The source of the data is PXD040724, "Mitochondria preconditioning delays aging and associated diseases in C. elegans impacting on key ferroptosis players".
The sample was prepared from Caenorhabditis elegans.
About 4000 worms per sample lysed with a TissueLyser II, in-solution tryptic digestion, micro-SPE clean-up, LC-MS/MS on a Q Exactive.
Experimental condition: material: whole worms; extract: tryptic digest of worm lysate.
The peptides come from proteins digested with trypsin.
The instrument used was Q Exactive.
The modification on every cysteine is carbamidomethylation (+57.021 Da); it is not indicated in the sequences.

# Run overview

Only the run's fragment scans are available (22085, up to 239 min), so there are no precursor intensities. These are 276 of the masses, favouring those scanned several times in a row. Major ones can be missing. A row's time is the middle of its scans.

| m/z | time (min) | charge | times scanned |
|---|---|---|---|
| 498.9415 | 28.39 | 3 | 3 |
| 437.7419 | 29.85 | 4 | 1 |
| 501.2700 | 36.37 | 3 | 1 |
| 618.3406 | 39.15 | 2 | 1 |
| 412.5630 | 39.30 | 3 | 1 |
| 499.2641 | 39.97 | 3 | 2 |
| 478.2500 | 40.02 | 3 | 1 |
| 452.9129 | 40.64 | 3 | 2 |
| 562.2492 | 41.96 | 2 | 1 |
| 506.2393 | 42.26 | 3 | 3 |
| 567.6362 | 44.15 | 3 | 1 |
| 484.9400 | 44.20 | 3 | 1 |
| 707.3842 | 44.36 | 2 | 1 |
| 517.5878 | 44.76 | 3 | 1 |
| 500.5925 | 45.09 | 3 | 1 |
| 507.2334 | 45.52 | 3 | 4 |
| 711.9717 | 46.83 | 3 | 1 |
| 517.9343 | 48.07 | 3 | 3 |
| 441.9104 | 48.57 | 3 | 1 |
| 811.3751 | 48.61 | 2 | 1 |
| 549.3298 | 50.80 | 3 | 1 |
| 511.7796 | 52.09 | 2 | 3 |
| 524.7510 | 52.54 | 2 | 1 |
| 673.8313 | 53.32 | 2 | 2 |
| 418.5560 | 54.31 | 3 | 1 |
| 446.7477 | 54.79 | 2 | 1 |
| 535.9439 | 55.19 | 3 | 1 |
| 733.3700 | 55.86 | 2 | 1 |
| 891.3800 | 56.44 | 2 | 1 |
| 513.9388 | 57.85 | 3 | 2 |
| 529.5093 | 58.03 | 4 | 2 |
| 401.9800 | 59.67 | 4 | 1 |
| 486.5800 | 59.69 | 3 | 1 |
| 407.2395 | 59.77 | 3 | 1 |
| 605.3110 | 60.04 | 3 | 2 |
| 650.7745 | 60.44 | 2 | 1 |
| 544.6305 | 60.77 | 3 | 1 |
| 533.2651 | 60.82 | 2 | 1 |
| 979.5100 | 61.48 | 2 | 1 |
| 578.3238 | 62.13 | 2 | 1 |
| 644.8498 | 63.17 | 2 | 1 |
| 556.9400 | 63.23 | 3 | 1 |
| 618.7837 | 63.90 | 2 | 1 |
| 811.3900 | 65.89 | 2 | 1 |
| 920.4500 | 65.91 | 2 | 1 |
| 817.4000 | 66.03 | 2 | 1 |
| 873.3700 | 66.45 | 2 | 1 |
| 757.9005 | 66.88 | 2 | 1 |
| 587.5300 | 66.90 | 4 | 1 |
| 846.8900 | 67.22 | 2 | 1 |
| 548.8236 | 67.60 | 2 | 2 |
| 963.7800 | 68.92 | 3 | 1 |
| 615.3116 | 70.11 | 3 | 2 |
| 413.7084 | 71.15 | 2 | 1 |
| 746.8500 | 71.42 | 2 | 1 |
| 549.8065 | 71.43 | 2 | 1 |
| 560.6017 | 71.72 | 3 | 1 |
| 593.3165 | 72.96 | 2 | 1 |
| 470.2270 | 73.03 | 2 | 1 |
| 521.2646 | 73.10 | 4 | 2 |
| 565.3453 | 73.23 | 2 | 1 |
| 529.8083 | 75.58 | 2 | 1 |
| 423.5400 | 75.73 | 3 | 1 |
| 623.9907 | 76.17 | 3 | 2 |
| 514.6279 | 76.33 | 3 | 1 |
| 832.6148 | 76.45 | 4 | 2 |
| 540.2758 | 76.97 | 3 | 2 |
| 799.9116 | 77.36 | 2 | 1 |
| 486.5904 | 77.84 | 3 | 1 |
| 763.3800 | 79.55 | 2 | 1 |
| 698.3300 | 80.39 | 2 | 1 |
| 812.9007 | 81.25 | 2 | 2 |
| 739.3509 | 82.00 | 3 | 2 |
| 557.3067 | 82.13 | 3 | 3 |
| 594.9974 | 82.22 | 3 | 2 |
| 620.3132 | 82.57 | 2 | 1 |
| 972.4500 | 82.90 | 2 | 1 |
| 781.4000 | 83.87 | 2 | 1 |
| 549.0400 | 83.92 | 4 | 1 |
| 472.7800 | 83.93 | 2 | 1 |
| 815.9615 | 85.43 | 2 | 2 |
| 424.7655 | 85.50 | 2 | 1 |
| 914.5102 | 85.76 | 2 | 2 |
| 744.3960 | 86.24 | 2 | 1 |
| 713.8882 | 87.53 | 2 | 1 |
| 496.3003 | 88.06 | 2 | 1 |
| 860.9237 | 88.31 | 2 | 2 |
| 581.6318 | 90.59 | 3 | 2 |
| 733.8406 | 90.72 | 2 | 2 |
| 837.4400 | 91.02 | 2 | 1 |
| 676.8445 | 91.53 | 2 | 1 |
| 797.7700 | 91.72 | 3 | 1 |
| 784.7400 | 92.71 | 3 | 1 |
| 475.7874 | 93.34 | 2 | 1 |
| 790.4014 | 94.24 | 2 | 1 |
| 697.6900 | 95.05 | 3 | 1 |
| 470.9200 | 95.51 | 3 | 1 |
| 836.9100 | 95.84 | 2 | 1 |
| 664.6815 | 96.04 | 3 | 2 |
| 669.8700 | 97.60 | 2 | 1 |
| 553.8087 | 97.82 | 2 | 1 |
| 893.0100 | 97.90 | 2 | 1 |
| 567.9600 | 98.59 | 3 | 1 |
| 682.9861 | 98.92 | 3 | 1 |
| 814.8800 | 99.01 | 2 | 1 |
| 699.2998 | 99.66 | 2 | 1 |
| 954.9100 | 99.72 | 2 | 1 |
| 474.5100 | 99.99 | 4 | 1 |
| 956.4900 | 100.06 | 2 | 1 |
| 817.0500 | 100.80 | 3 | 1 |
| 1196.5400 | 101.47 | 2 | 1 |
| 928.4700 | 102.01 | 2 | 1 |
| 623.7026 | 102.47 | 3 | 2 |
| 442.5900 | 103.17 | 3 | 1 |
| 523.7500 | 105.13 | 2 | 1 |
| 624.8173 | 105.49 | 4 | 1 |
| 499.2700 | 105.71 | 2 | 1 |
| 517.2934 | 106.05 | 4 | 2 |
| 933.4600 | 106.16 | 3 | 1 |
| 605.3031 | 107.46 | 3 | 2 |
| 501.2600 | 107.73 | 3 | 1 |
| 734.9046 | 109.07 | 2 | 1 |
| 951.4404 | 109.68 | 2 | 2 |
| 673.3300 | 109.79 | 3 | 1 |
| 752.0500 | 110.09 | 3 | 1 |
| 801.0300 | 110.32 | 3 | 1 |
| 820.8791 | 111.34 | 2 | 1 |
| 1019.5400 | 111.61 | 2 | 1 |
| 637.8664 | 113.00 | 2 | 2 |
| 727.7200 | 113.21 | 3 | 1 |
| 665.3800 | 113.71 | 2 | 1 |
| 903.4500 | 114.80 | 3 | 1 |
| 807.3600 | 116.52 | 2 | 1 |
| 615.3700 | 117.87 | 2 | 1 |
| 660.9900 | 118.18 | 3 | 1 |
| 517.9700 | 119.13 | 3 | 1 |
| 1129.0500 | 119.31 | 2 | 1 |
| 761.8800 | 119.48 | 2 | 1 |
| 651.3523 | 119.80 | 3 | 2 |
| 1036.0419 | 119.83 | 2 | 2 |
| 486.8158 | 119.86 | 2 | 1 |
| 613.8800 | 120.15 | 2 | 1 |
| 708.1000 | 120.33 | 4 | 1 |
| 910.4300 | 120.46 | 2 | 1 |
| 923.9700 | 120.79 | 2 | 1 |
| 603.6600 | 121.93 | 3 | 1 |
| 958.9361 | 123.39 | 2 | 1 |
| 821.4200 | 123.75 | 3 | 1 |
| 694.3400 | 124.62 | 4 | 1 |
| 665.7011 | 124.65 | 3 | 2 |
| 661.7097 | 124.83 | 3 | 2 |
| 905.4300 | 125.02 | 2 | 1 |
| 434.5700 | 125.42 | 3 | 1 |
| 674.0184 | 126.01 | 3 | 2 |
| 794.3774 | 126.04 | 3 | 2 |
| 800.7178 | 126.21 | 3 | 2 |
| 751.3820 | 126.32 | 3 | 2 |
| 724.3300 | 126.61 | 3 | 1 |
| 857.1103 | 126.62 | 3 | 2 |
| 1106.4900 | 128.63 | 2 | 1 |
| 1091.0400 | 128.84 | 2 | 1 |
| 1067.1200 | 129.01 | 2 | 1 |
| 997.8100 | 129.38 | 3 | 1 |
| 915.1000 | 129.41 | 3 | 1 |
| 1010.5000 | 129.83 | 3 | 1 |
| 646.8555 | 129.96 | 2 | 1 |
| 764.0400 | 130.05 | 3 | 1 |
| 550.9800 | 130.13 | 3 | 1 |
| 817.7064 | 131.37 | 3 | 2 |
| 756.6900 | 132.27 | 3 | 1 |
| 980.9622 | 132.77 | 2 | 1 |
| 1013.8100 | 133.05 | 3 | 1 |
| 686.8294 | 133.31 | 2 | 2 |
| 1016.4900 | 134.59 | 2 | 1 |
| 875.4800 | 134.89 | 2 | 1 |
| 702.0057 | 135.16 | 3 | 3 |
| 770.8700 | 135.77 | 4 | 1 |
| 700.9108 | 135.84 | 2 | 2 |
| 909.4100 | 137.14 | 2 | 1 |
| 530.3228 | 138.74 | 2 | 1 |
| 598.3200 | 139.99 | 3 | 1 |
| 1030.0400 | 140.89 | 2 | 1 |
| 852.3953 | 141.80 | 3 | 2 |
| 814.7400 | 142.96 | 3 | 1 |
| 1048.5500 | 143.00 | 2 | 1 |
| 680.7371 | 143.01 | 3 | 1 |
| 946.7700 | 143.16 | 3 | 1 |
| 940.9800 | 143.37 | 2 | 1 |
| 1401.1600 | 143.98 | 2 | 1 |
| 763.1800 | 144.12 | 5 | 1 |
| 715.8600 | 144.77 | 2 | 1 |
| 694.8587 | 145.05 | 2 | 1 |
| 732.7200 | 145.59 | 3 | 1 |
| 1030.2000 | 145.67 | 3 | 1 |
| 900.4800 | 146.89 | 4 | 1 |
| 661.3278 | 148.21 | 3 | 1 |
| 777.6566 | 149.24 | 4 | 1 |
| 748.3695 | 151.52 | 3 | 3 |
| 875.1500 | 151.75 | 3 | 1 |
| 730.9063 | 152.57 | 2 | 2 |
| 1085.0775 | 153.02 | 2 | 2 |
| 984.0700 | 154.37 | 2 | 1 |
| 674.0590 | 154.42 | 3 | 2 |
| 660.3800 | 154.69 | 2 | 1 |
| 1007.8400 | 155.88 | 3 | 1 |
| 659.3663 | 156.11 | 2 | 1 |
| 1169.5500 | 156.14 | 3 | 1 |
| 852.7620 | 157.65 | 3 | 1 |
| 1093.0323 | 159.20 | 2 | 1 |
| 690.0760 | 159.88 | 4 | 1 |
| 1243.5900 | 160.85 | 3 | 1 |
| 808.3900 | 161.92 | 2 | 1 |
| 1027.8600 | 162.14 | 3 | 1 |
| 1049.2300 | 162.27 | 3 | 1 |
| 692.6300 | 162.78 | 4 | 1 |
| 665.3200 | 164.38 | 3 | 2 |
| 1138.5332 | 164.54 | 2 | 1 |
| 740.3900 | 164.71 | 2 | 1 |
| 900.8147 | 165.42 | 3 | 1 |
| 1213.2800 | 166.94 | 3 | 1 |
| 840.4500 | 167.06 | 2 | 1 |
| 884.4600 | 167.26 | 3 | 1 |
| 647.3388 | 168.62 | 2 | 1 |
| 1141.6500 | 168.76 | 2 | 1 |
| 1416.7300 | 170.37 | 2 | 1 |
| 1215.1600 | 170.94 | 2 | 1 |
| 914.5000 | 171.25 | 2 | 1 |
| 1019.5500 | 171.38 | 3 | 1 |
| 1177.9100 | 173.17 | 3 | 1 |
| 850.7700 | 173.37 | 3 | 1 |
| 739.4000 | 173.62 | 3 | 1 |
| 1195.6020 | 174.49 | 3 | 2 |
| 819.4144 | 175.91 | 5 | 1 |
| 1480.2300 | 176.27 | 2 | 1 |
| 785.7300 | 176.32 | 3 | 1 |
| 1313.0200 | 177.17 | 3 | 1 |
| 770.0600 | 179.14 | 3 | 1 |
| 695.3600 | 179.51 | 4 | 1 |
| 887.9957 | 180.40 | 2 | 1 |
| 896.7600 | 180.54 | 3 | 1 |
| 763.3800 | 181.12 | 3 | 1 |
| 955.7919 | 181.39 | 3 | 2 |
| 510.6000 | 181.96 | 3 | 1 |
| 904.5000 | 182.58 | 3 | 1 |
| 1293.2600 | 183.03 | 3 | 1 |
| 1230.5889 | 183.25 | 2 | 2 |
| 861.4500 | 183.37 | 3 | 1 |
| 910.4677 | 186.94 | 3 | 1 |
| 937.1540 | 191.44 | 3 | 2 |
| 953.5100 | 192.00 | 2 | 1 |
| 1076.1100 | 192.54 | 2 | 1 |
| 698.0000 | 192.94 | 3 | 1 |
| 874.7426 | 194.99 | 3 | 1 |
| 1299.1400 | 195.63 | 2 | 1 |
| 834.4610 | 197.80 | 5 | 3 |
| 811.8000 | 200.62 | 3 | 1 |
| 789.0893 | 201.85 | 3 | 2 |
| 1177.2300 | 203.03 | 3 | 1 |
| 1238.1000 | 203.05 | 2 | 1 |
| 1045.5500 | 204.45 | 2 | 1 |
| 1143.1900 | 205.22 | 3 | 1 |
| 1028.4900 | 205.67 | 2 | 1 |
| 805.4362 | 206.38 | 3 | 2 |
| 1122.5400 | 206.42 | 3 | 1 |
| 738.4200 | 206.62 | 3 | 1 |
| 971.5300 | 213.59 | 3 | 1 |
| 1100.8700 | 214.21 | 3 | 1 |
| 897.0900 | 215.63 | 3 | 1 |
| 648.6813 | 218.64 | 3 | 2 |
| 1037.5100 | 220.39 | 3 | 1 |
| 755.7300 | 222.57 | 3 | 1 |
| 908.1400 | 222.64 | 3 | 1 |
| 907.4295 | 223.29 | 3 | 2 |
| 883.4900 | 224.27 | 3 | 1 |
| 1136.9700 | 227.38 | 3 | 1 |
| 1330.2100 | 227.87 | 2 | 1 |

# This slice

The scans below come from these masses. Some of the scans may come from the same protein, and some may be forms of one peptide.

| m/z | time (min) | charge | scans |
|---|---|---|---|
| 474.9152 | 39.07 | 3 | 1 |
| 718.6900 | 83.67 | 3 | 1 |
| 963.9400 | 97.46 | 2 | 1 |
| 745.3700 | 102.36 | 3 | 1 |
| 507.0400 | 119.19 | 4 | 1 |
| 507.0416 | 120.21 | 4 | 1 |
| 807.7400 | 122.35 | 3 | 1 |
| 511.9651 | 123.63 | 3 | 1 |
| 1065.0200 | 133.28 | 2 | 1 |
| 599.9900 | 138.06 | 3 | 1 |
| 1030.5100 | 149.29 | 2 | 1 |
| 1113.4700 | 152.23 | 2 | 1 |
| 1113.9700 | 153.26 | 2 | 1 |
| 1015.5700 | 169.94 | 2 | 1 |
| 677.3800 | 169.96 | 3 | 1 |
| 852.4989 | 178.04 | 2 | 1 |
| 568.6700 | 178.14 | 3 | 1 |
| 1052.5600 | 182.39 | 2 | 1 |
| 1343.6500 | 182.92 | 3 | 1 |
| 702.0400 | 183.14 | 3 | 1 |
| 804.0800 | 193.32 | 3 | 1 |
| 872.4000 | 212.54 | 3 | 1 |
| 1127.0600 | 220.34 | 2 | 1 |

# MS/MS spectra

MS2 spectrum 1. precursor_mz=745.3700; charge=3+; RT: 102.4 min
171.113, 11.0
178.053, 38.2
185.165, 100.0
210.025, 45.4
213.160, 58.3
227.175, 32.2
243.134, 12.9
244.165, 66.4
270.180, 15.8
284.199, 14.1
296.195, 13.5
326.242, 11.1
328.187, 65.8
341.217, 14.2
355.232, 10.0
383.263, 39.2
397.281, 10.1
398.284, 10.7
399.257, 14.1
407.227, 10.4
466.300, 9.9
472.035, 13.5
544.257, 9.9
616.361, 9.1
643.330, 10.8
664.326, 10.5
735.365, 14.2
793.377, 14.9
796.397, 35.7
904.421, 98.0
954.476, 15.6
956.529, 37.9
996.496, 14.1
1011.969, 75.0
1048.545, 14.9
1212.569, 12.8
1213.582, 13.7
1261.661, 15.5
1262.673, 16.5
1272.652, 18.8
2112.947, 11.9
Peaks accounted for:
  244.165 y2 +PK
  407.227 y3 +Y
  664.326 y5 +EQ
  735.365 y6 +A
  1272.652 y11
  904.421 y17++
  213.160 b2 +VL
  328.187 b3 +D
  185.165 a2
  227.175 LL internal
Likeliest peptide: VLDVGCGGGFHSSLLAEQYPK - probable, 90%
Protein: Methyltransferase domain-containing protein (rips-1, O01593)

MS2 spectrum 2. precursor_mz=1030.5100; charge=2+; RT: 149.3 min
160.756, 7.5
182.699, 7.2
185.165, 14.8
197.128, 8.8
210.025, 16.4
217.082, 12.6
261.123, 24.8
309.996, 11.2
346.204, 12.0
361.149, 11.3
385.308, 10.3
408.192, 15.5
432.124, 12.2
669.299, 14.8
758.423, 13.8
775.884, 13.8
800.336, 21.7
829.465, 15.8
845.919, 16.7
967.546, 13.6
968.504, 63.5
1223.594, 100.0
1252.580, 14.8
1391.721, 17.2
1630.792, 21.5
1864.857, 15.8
Peaks accounted for:
  346.204 y3 +AQK
  669.299 y5 +YC
  800.336 y6 +M
  1223.594 y10
  1630.792 y13 +PYF
  185.165 a2
  408.192 PYF internal
Likeliest peptide: VIDTPYFPINVMYCAQK selected as M+1 - probable, 90%
Protein: Methyltransferase domain-containing protein (rips-1, O01593)

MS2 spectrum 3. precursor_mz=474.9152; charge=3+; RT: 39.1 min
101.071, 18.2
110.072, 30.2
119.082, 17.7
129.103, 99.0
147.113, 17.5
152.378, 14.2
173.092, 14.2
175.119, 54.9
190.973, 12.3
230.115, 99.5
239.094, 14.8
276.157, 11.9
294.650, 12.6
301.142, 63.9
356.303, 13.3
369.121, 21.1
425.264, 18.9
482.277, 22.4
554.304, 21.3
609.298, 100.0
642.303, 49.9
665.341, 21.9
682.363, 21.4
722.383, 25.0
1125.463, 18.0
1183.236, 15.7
Peaks accounted for:
  175.119 y1 +R
  425.264 y3 +IH
  554.304 y4 +E
  682.363 y5 +Q
  482.277 b4
  642.303 b5 +C
  665.341 y5-NH3
  101.071 imm. Q
  110.072 imm. H
Likeliest peptide: RPDLCVQEIHR - confident, 99%
Protein: Methyltransferase domain-containing protein (rips-1, O01593)

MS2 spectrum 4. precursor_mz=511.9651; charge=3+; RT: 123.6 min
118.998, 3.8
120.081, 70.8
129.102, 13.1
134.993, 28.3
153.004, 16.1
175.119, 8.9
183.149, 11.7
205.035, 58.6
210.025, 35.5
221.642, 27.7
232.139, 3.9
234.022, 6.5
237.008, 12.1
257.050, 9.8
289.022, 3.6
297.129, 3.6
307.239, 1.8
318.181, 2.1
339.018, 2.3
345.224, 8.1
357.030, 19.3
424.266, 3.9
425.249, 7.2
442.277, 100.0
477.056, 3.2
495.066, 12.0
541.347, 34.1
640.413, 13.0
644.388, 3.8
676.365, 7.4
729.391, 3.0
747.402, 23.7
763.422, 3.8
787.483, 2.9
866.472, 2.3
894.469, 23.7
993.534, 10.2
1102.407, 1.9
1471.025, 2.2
Peaks accounted for:
  175.119 y1 +R
  232.139 y2 +G
  345.224 y3 +I
  442.277 y4 +P
  221.642 y4++
  541.347 y5 +V
  640.413 y6 +V
  787.483 y7 +F
  676.365 b6
  747.402 b7 +A
  894.469 b8 +F
  993.534 b9 +V
  424.266 y4-H2O
  425.249 y4-NH3
  729.391 b7-H2O
  866.472 a8
  318.181 AFV internal
  120.081 imm. F
Likeliest peptide: KIDTFAAFVVPIGR - confident, 99%
Protein: Methyltransferase domain-containing protein (metl-13, Q17539)

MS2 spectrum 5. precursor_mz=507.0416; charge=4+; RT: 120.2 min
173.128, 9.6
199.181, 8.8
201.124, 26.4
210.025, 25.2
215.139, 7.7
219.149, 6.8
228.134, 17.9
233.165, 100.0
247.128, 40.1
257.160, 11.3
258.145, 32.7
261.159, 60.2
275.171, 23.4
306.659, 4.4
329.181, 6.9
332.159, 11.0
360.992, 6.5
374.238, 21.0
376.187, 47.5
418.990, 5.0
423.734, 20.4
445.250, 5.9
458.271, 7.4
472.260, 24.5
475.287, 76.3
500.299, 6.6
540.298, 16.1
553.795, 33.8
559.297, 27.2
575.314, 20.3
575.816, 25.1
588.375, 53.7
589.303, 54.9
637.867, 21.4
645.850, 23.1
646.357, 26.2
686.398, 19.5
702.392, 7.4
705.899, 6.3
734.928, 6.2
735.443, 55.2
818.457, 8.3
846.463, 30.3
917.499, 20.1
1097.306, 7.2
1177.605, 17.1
Peaks accounted for:
  275.171 y2 +QK
  374.238 y3 +V
  475.287 y4 +T
  588.375 y5 +I
  735.443 y6 +F
  846.463 b7
  423.734 b7++
  472.260 b8++ +P
  553.795 b9++ +Y
  1177.605 b10 +A
  589.303 b10++
  645.850 b11++ +L
  257.160 y2-H2O
  258.145 y2-NH3
  173.128 TV-CO internal
  201.124 TV internal
  215.139 IT internal
  228.134 VQ internal
  233.165 LF-CO internal
  261.159 LF internal
  329.181 TVQ internal
  332.159 PYA internal
  646.357 b11++ 13C
Likeliest peptide: VKRPSMFPYALFITVQK - confident, 99%
Protein: ZP domain-containing protein (CELE_F52E1.14, Q2PJ97)

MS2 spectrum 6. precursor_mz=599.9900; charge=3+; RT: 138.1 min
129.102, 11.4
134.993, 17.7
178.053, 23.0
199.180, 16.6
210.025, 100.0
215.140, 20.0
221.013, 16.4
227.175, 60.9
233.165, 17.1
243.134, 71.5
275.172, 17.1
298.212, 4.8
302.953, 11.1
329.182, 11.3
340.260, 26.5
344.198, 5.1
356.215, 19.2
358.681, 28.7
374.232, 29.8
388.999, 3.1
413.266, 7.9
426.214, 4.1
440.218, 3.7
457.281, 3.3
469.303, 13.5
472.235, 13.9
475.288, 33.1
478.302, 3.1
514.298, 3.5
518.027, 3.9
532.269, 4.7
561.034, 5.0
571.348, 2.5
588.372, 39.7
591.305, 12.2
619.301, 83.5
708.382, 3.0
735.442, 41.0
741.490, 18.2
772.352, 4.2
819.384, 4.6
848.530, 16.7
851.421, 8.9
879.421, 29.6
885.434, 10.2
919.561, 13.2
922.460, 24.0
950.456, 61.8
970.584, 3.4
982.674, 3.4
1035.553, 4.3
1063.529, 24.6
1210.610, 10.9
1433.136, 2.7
Against scan 5, this peptide measures about 227.19 Da lighter. Shared peaks include scan 5's y2, y4, y5 and y6. Shifted by that mass, divided by the ion's charge: that scan's b11++ to 532.269 (b9++ here).
Peaks accounted for:
  275.172 y2 +QK
  475.288 y4 +TV
  588.372 y5 +I
  735.442 y6 +F
  848.530 y7 +L
  919.561 y8 +A
  472.235 b4
  619.301 b5 +F
  358.681 b6++ +P
  879.421 b7 +Y
  440.218 b7++
  950.456 b8 +A
  532.269 b9++ +L
  1210.610 b10 +F
  129.102 y1-H2O
  457.281 y4-H2O
  571.348 y5-NH3
  591.305 a5
  851.421 a7
  922.460 a8
  215.140 IT internal
  329.182 TVQ internal
Likeliest peptide: RPSMFPYALFITVQK - probable, 90%
Protein: ZP domain-containing protein (CELE_F52E1.14, Q2PJ97)

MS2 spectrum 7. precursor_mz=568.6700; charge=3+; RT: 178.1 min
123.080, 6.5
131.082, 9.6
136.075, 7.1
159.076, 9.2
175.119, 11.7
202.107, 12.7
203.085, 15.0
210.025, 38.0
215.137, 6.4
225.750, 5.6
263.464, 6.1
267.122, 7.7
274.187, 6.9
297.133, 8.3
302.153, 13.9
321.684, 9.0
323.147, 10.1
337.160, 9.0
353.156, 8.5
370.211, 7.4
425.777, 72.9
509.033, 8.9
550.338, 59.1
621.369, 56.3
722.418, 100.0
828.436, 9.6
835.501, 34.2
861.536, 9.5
Peaks accounted for:
  175.119 y1 +R
  274.187 y2 +V
  550.338 y4 +YL
  621.369 y5 +A
  722.418 y6 +T
  835.501 y7 +L
  203.085 b2 +MA
  302.153 b3 +V
  215.137 LT internal
  136.075 imm. Y
Likeliest peptide: MAVLGLGGGLLTAYLVR - confident, 99%
Protein: Methyltransferase domain-containing protein (metl-13, Q17539)

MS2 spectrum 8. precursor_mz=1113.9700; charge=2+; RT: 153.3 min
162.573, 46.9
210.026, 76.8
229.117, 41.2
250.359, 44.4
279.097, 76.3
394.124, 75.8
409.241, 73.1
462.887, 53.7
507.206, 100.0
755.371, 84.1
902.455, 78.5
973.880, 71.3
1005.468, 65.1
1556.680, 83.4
Peaks accounted for:
  409.241 y3 +YVK
  755.371 y6 +CSV
  1556.680 y12
  229.117 b2 +ID
  507.206 b4 +YD
  279.097 DY internal
  394.124 DYD internal
Likeliest peptide: IDYDYYDDFNFCSVYVK selected as M+1 - probable, 85%
Protein: ZP domain-containing protein (CELE_F52E1.14, Q2PJ97)

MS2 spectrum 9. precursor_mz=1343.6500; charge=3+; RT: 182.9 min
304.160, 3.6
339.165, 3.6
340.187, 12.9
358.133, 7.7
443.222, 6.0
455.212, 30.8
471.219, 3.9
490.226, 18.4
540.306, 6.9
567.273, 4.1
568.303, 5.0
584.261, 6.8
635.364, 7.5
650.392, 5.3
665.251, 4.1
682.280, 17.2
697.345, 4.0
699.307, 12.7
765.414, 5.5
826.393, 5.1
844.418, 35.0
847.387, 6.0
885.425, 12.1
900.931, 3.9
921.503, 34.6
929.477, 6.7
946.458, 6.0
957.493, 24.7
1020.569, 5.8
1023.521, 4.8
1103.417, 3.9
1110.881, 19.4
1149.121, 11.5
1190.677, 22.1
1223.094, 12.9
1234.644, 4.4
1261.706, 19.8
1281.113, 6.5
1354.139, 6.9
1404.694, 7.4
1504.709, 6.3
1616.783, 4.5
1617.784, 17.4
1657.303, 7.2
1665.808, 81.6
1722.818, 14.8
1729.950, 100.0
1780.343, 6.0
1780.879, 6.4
Peaks accounted for:
  304.160 y2 +ER
  490.226 y4 +GE
  847.387 y7 +NKD
  946.458 y8 +V
  844.418 y16++
  929.477 y18++ +GI
  1223.094 y23++
  1354.139 y25++ +FD
  1616.783 y30++
  358.133 b4
  471.219 b5 +I
  699.307 b7 +NN
  682.280 b7-NH3
  443.222 a5
Likeliest peptide: DQGGINNPPESLVFDGENTWGIGANVVTSLVNKDGEER selected as M+1 - likely, 75%; alternatively DQGGINNPPESLVFDGEN[Deamidated]TWGIGANVVTSLVNKDGEER - unlikely, 10%
Protein: Intermediate filament protein ifb-1 (ifb-1, Q19289)

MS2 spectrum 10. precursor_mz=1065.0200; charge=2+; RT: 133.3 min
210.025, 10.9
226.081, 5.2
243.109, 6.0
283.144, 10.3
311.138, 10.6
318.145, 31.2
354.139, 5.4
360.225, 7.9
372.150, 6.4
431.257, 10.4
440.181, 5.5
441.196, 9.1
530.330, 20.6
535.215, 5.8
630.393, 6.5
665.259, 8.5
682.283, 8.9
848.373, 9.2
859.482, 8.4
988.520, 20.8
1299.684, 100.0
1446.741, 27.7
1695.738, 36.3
Peaks accounted for: none
Likeliest peptide: unassigned

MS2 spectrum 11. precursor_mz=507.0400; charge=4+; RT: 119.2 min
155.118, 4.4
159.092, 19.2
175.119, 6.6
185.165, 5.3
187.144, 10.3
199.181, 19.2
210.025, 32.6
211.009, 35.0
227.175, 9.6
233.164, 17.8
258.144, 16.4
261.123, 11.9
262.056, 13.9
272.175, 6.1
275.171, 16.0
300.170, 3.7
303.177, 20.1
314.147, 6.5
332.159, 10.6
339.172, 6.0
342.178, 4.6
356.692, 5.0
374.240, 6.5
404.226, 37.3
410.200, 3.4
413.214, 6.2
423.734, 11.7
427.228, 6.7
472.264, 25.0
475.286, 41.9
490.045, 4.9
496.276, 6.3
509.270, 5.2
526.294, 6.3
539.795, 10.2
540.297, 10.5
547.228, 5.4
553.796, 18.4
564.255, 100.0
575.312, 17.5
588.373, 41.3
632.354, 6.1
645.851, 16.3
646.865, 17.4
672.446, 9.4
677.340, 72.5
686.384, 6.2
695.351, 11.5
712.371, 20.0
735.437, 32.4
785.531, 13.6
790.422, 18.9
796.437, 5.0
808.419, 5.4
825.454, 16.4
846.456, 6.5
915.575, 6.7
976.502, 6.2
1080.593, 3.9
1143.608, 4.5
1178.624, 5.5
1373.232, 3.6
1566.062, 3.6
Same precursor as scan 5. The peaks in common include scan 5's b8++, b9++, b11++, y2, y3, y4, y5 and y6.
Peaks accounted for:
  275.171 y2 +QK
  374.240 y3 +V
  475.286 y4 +T
  588.373 y5 +I
  735.437 y6 +F
  846.456 b7
  423.734 b7++
  472.264 b8++ +P
  553.796 b9++ +Y
  645.851 b11++ +AL
  258.144 y2-NH3
  332.159 PYA internal
Likeliest peptide: VKRPSMFPYALFITVQK - confident, 99%
Protein: ZP domain-containing protein (CELE_F52E1.14, Q2PJ97)

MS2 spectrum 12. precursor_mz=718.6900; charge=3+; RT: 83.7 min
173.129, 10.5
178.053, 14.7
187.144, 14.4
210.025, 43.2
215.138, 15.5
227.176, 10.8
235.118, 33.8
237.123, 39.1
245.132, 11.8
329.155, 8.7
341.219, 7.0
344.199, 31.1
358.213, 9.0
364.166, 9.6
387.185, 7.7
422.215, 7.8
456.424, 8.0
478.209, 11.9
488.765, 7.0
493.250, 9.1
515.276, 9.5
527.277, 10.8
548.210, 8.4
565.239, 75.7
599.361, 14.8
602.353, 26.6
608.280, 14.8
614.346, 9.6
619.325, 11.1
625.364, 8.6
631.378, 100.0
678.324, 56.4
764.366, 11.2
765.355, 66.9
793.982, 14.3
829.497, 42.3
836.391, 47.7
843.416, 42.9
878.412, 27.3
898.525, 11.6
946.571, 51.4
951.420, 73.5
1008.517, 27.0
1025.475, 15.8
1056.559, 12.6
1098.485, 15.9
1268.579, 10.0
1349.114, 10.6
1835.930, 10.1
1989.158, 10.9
Peaks accounted for:
  364.166 y3 +CGK
  478.209 y4 +N
  565.239 y5 +S
  678.324 y6 +L
  765.355 y7 +S
  836.391 y8 +A
  951.420 y9 +D
  1098.485 y10 +F
  614.346 b6
  1056.559 b10
  548.210 y5-NH3
  387.185 TDVA internal
Likeliest peptide: VKTDVALNTNFDASLSNCGK - probable, 90%
Protein: ZP domain-containing protein (CELE_F52E1.14, Q2PJ97)

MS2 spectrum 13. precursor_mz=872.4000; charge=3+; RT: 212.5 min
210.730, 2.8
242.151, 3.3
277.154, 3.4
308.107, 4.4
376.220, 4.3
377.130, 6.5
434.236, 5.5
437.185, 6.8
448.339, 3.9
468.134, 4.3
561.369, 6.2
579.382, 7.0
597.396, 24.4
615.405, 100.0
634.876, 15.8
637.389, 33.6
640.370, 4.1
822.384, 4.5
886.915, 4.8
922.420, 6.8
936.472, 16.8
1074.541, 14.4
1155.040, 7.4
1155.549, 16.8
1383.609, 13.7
Peaks accounted for:
  434.236 y4
  922.420 y8
  1383.609 y12
  886.915 y15++ +YIL
  936.472 y16++ +V
  1074.541 y18++ +YL
  308.107 b2 +FC
  468.134 b3 +C
  376.220 YLV internal
  437.185 CYL internal
Likeliest peptide: FCCYLVYILSDMKEMIDATSR - probable, 90%
Protein: Importin N-terminal domain-containing protein (imb-2, A0A131MBF9)

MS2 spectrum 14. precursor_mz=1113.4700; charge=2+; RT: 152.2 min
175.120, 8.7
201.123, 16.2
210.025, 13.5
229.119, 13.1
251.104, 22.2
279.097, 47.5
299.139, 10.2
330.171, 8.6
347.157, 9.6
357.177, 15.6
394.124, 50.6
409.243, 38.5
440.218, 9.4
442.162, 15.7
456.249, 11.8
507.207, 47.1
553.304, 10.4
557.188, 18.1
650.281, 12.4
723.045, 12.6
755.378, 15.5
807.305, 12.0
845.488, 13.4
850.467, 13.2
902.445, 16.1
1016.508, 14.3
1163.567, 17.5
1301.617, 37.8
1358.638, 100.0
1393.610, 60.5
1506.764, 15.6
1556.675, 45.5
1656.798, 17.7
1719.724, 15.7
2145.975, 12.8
Peaks accounted for:
  409.243 y3 +YVK
  755.378 y6 +CSV
  902.445 y7 +F
  1163.567 y9 +FN
  1393.610 y11 +DD
  1556.675 y12 +Y
  1719.724 y13 +Y
  229.119 b2 +ID
  507.207 b4 +YD
  201.123 a2
  394.124 DYD internal
  442.162 YDY internal
  557.188 DYDY internal
Likeliest peptide: IDYDYYDDFNFCSVYVK - confident, 99%
Protein: ZP domain-containing protein (CELE_F52E1.14, Q2PJ97)

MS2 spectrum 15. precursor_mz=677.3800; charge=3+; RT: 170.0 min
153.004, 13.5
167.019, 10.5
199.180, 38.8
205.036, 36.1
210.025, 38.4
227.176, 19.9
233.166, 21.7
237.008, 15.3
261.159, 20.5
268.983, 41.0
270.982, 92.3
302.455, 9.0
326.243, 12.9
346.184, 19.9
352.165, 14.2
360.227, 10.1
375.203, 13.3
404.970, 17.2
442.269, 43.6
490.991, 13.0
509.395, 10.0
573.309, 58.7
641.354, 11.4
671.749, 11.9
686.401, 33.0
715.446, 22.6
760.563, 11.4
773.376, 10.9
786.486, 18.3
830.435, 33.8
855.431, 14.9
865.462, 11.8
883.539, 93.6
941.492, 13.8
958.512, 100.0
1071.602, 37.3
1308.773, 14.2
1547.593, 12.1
Peaks accounted for:
  346.184 y3 +GNR
  573.309 y5 +NI
  686.401 y6 +I
  958.512 y9 +SNA
  261.159 b2 +LF
  375.203 b3 +N
  1071.602 b10
  641.354 b6-NH3
  233.166 a2
Likeliest peptide: LFNLAVSNVISNAINIGNR selected as M+1 - probable, 85%
Protein: Methyltransferase domain-containing protein (rips-1, O01593)

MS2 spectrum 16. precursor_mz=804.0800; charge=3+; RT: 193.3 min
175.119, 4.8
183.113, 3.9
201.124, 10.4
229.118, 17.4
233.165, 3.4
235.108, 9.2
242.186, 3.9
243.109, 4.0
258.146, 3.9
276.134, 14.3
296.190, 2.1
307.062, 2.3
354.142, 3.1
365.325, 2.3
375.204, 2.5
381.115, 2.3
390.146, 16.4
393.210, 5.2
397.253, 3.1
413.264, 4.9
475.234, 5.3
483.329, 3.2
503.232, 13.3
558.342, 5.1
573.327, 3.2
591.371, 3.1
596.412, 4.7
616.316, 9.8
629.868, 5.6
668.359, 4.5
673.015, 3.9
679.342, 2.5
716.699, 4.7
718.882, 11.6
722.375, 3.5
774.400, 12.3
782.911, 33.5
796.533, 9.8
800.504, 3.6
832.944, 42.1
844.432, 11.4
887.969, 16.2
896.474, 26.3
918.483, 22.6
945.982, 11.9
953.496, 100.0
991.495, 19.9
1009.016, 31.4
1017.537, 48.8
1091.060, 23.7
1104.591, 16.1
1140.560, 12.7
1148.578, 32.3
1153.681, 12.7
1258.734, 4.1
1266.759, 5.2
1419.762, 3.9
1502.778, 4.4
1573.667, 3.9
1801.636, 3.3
Peaks accounted for:
  175.119 y1 +R
  591.371 y4 +FLR
  296.190 y4++
  668.359 y10++
  718.882 y11++ +T
  782.911 y12++ +Q
  896.474 y14++ +QV
  953.496 y15++ +N
  1091.060 y17++ +FQ
  1148.578 y18++ +D
  229.118 b2 +ID
  774.400 y12-NH3++
  887.969 y14-NH3++
  1009.016 y16-NH3++
  201.124 a2
  243.109 QN internal
  276.134 FQ internal
Likeliest peptide: IDFQNQVQTLMEELEFLRR selected as M+1 - confident, 99%
Protein: Intermediate filament protein ifb-1 (ifb-1, Q19289)

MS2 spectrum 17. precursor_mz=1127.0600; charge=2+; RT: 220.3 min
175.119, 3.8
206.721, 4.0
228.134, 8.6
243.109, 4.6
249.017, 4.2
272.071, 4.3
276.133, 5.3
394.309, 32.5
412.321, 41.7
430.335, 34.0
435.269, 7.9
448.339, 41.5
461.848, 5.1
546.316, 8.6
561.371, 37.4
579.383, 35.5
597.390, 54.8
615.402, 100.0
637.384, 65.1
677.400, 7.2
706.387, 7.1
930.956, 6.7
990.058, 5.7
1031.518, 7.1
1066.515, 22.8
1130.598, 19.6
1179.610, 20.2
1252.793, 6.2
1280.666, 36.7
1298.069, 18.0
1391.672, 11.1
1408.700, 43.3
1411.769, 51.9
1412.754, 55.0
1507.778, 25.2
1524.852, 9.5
Peaks accounted for:
  175.119 y1 +R
  435.269 y3 +FL
  677.400 y5 +LE
  1066.515 y8 +MEE
  1179.610 y9 +L
  1280.666 y10 +T
  1408.700 y11 +Q
  1507.778 y12 +V
  1391.672 y11-NH3
  930.956 y15-NH3++
Likeliest peptide: IDFQNQVQTLMEELEFLR - probable, 90%
Protein: Intermediate filament protein ifb-1 (ifb-1, Q19289)

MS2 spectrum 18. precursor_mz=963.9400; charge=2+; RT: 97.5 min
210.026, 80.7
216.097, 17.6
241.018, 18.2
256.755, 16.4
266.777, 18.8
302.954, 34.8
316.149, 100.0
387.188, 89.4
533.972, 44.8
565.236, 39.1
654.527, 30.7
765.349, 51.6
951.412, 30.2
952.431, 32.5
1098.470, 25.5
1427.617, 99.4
Compared with scan 12, this peptide measures about 227.18 Da lighter. Shared peaks include that scan's y5, y7, y9 and y10.
Peaks accounted for:
  565.236 y5
  765.349 y7 +SL
  951.412 y9 +DA
  1098.470 y10 +F
  1427.617 y13 +NTN
  316.149 b3 +TDV
  387.188 b4 +A
  216.097 NT internal
Likeliest peptide: TDVALNTNFDASLSNCGK - probable, 90%
Protein: ZP domain-containing protein (CELE_F52E1.14, Q2PJ97)

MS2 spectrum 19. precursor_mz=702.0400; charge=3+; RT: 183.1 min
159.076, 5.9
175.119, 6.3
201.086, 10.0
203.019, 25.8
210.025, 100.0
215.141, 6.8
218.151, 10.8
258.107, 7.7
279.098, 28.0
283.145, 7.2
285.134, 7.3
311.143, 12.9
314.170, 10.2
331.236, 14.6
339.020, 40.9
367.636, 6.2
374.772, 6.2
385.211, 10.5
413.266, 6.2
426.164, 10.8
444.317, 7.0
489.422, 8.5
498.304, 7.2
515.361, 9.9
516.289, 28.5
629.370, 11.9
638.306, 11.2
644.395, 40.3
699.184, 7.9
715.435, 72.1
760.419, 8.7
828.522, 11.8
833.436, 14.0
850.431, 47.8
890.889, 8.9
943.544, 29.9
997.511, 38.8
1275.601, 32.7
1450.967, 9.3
Peaks accounted for:
  218.151 y2 +AK
  331.236 y3 +L
  444.317 y4 +I
  515.361 y5 +A
  644.395 y6 +E
  715.435 y7 +A
  828.522 y8 +L
  943.544 y9 +D
  850.431 b8
  997.511 b9 +F
  1275.601 b11 +YD
  638.306 b11++
  201.086 AE internal
  279.098 YD internal
  314.170 LAE internal
  385.211 LAEA internal
  426.164 FYD internal
Likeliest peptide: LNVHVDTAFYDLAEAILAK selected as M+1 - confident, 99%
Protein: Ras-related protein Rab-10 (rab-10, Q94148)

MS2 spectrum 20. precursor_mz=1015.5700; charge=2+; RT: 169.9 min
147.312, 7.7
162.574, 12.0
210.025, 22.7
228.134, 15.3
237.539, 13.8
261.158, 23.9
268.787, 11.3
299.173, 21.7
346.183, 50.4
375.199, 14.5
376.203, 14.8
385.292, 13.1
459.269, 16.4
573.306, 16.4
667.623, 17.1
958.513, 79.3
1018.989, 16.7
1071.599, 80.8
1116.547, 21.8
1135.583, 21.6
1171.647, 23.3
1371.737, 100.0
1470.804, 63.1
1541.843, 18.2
Peaks accounted for:
  346.183 y3 +GNR
  459.269 y4 +I
  573.306 y5 +N
  958.513 y9
  1371.737 y13
  1470.804 y14 +V
  1541.843 y15 +A
  261.158 b2 +LF
  375.199 b3 +N
  1071.599 b10
  228.134 NL internal
  299.173 NLA internal
Likeliest peptide: LFNLAVSNVISNAINIGNR selected as M+1 - confident, 99%
Protein: Methyltransferase domain-containing protein (rips-1, O01593)

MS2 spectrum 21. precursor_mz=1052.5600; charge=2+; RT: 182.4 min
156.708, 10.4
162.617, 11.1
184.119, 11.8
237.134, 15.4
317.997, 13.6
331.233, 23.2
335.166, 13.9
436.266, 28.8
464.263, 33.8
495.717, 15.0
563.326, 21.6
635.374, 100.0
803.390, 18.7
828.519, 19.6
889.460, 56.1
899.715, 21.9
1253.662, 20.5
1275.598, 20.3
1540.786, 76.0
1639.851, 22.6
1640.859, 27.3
Peaks accounted for:
  331.233 y3 +LAK
  828.519 y8
  1253.662 y11 +FYD
  1540.786 y14 +DTA
  1639.851 y15 +V
  464.263 b4
  563.326 b5 +V
  1275.598 b11
  436.266 a4
  237.134 VH internal
  1640.859 y15 13C
Likeliest peptide: LNVHVDTAFYDLAEAILAK selected as M+1 - probable, 90%
Protein: Ras-related protein Rab-10 (rab-10, Q94148)

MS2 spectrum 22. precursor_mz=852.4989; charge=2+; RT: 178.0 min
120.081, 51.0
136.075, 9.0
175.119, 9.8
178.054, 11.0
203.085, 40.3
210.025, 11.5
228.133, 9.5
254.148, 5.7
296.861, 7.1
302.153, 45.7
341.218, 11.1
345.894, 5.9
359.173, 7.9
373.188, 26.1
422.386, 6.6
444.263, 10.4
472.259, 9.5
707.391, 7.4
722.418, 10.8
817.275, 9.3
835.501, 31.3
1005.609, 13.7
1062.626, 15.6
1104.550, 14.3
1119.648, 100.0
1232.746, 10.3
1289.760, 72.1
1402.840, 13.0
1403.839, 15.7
The same neutral mass as scan 7, in a different charge state and at about the same time. Shared peaks include that scan's b2, b3, y1, y6 and y7.
Peaks accounted for:
  175.119 y1 +R
  722.418 y6
  835.501 y7 +L
  1005.609 y9 +GL
  1062.626 y10 +G
  1119.648 y11 +G
  1232.746 y12 +L
  1289.760 y13 +G
  1402.840 y14 +L
  203.085 b2 +MA
  302.153 b3 +V
  472.259 b5 +LG
  444.263 a5
  228.133 GLG internal
  341.218 AVLG internal
  136.075 imm. Y
  1403.839 y14 13C
Likeliest peptide: MAVLGLGGGLLTAYLVR - confident, 99%
Protein: Methyltransferase domain-containing protein (metl-13, Q17539)

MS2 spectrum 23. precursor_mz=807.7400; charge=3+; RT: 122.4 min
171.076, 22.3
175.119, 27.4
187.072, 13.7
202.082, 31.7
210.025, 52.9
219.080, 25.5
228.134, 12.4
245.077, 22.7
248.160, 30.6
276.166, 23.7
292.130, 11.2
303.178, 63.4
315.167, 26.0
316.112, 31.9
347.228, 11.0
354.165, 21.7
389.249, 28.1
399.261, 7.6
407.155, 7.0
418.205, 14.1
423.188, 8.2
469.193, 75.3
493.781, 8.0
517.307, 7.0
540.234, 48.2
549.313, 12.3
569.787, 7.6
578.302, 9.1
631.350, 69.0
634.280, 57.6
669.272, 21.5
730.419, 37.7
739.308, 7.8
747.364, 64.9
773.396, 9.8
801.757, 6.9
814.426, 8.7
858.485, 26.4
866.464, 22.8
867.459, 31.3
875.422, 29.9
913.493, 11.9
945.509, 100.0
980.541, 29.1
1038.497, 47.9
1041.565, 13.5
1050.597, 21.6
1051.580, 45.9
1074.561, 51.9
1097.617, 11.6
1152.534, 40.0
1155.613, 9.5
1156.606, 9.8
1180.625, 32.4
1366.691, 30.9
Peaks accounted for:
  175.119 y1 +R
  303.178 y2 +Q
  418.205 y3 +D
  634.280 y5 +TD
  747.364 y6 +L
  875.422 y7 +Q
  1038.497 y8 +Y
  1152.534 y9 +N
  202.082 b2 +NS
  315.167 b3 +L
  814.426 b7
  913.493 b8 +V
  1041.565 b9 +Q
  1155.613 b10 +N
  578.302 b10++
  773.396 b13++ +LNY
  569.787 b10-NH3++
  1156.606 b10 13C
Likeliest peptide: NSLLEKEVQNLNYQLTDDQR selected as M+1 - confident, 98%
Protein: Intermediate filament protein ifb-1 (ifb-1, Q19289)

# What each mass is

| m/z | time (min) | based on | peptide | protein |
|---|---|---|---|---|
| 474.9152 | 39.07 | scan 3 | RPDLCVQEIHR | rips-1 |
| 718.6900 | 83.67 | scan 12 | VKTDVALNTNFDASLSNCGK | ZP domain-containing protein (Q2PJ97) |
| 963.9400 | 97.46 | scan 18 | TDVALNTNFDASLSNCGK | ZP domain-containing protein (Q2PJ97) |
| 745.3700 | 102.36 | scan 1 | VLDVGCGGGFHSSLLAEQYPK | rips-1 |
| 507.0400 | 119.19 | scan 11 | VKRPSMFPYALFITVQK | ZP domain-containing protein (Q2PJ97) |
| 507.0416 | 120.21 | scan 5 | VKRPSMFPYALFITVQK | ZP domain-containing protein (Q2PJ97) |
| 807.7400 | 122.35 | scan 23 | NSLLEKEVQNLNYQLTDDQR selected as M+1 | ifb-1 |
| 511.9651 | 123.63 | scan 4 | KIDTFAAFVVPIGR | metl-13 |
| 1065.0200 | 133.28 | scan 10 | unlabelled | - |
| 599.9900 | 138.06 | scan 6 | RPSMFPYALFITVQK | ZP domain-containing protein (Q2PJ97) |
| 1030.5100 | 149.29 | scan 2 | VIDTPYFPINVMYCAQK selected as M+1 | rips-1 |
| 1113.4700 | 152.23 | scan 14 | IDYDYYDDFNFCSVYVK | ZP domain-containing protein (Q2PJ97) |
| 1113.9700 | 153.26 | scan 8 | IDYDYYDDFNFCSVYVK selected as M+1 | ZP domain-containing protein (Q2PJ97) |
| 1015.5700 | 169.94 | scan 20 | LFNLAVSNVISNAINIGNR selected as M+1 | rips-1 |
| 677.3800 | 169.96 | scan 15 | LFNLAVSNVISNAINIGNR selected as M+1 | rips-1 |
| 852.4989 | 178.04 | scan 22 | MAVLGLGGGLLTAYLVR | metl-13 |
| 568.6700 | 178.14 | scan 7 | MAVLGLGGGLLTAYLVR | metl-13 |
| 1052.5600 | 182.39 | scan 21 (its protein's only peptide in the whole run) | LNVHVDTAFYDLAEAILAK selected as M+1 | rab-10 (rests on one peptide) |
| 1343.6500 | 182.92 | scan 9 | DQGGINNPPESLVFDGENTWGIGANVVTSLVNKDGEER selected as M+1 (uncertain) | ifb-1 |
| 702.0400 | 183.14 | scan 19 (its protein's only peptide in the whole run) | LNVHVDTAFYDLAEAILAK selected as M+1 | rab-10 (rests on one peptide) |
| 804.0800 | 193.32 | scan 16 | IDFQNQVQTLMEELEFLRR selected as M+1 | ifb-1 |
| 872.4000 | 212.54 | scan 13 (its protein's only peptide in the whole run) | FCCYLVYILSDMKEMIDATSR | imb-2 (rests on one peptide) |
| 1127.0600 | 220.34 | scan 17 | IDFQNQVQTLMEELEFLR | ifb-1 |

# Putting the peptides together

- Scans 1, 2, 3, 15 and 20: 4 peptides of Methyltransferase domain-containing protein (rips-1, O01593). These scans cover residues 15-33, 179-199, 261-271 and 348-364 of its 365 residues.
- Scans 4, 7 and 22: 2 peptides of Methyltransferase domain-containing protein (metl-13, Q17539). These scans cover residues 285-298 and 460-476 of its 656 residues.
- Scans 5, 6, 8, 11, 12, 14 and 18: 5 peptides of ZP domain-containing protein (CELE_F52E1.14, Q2PJ97). These scans cover residues 82-101 and 166-199 of its 203 residues.
- Scans 9, 16, 17 and 23: 4 peptides of Intermediate filament protein ifb-1 (ifb-1, Q19289). These scans cover residues 241-259, 359-378 and 540-577 of its 589 residues.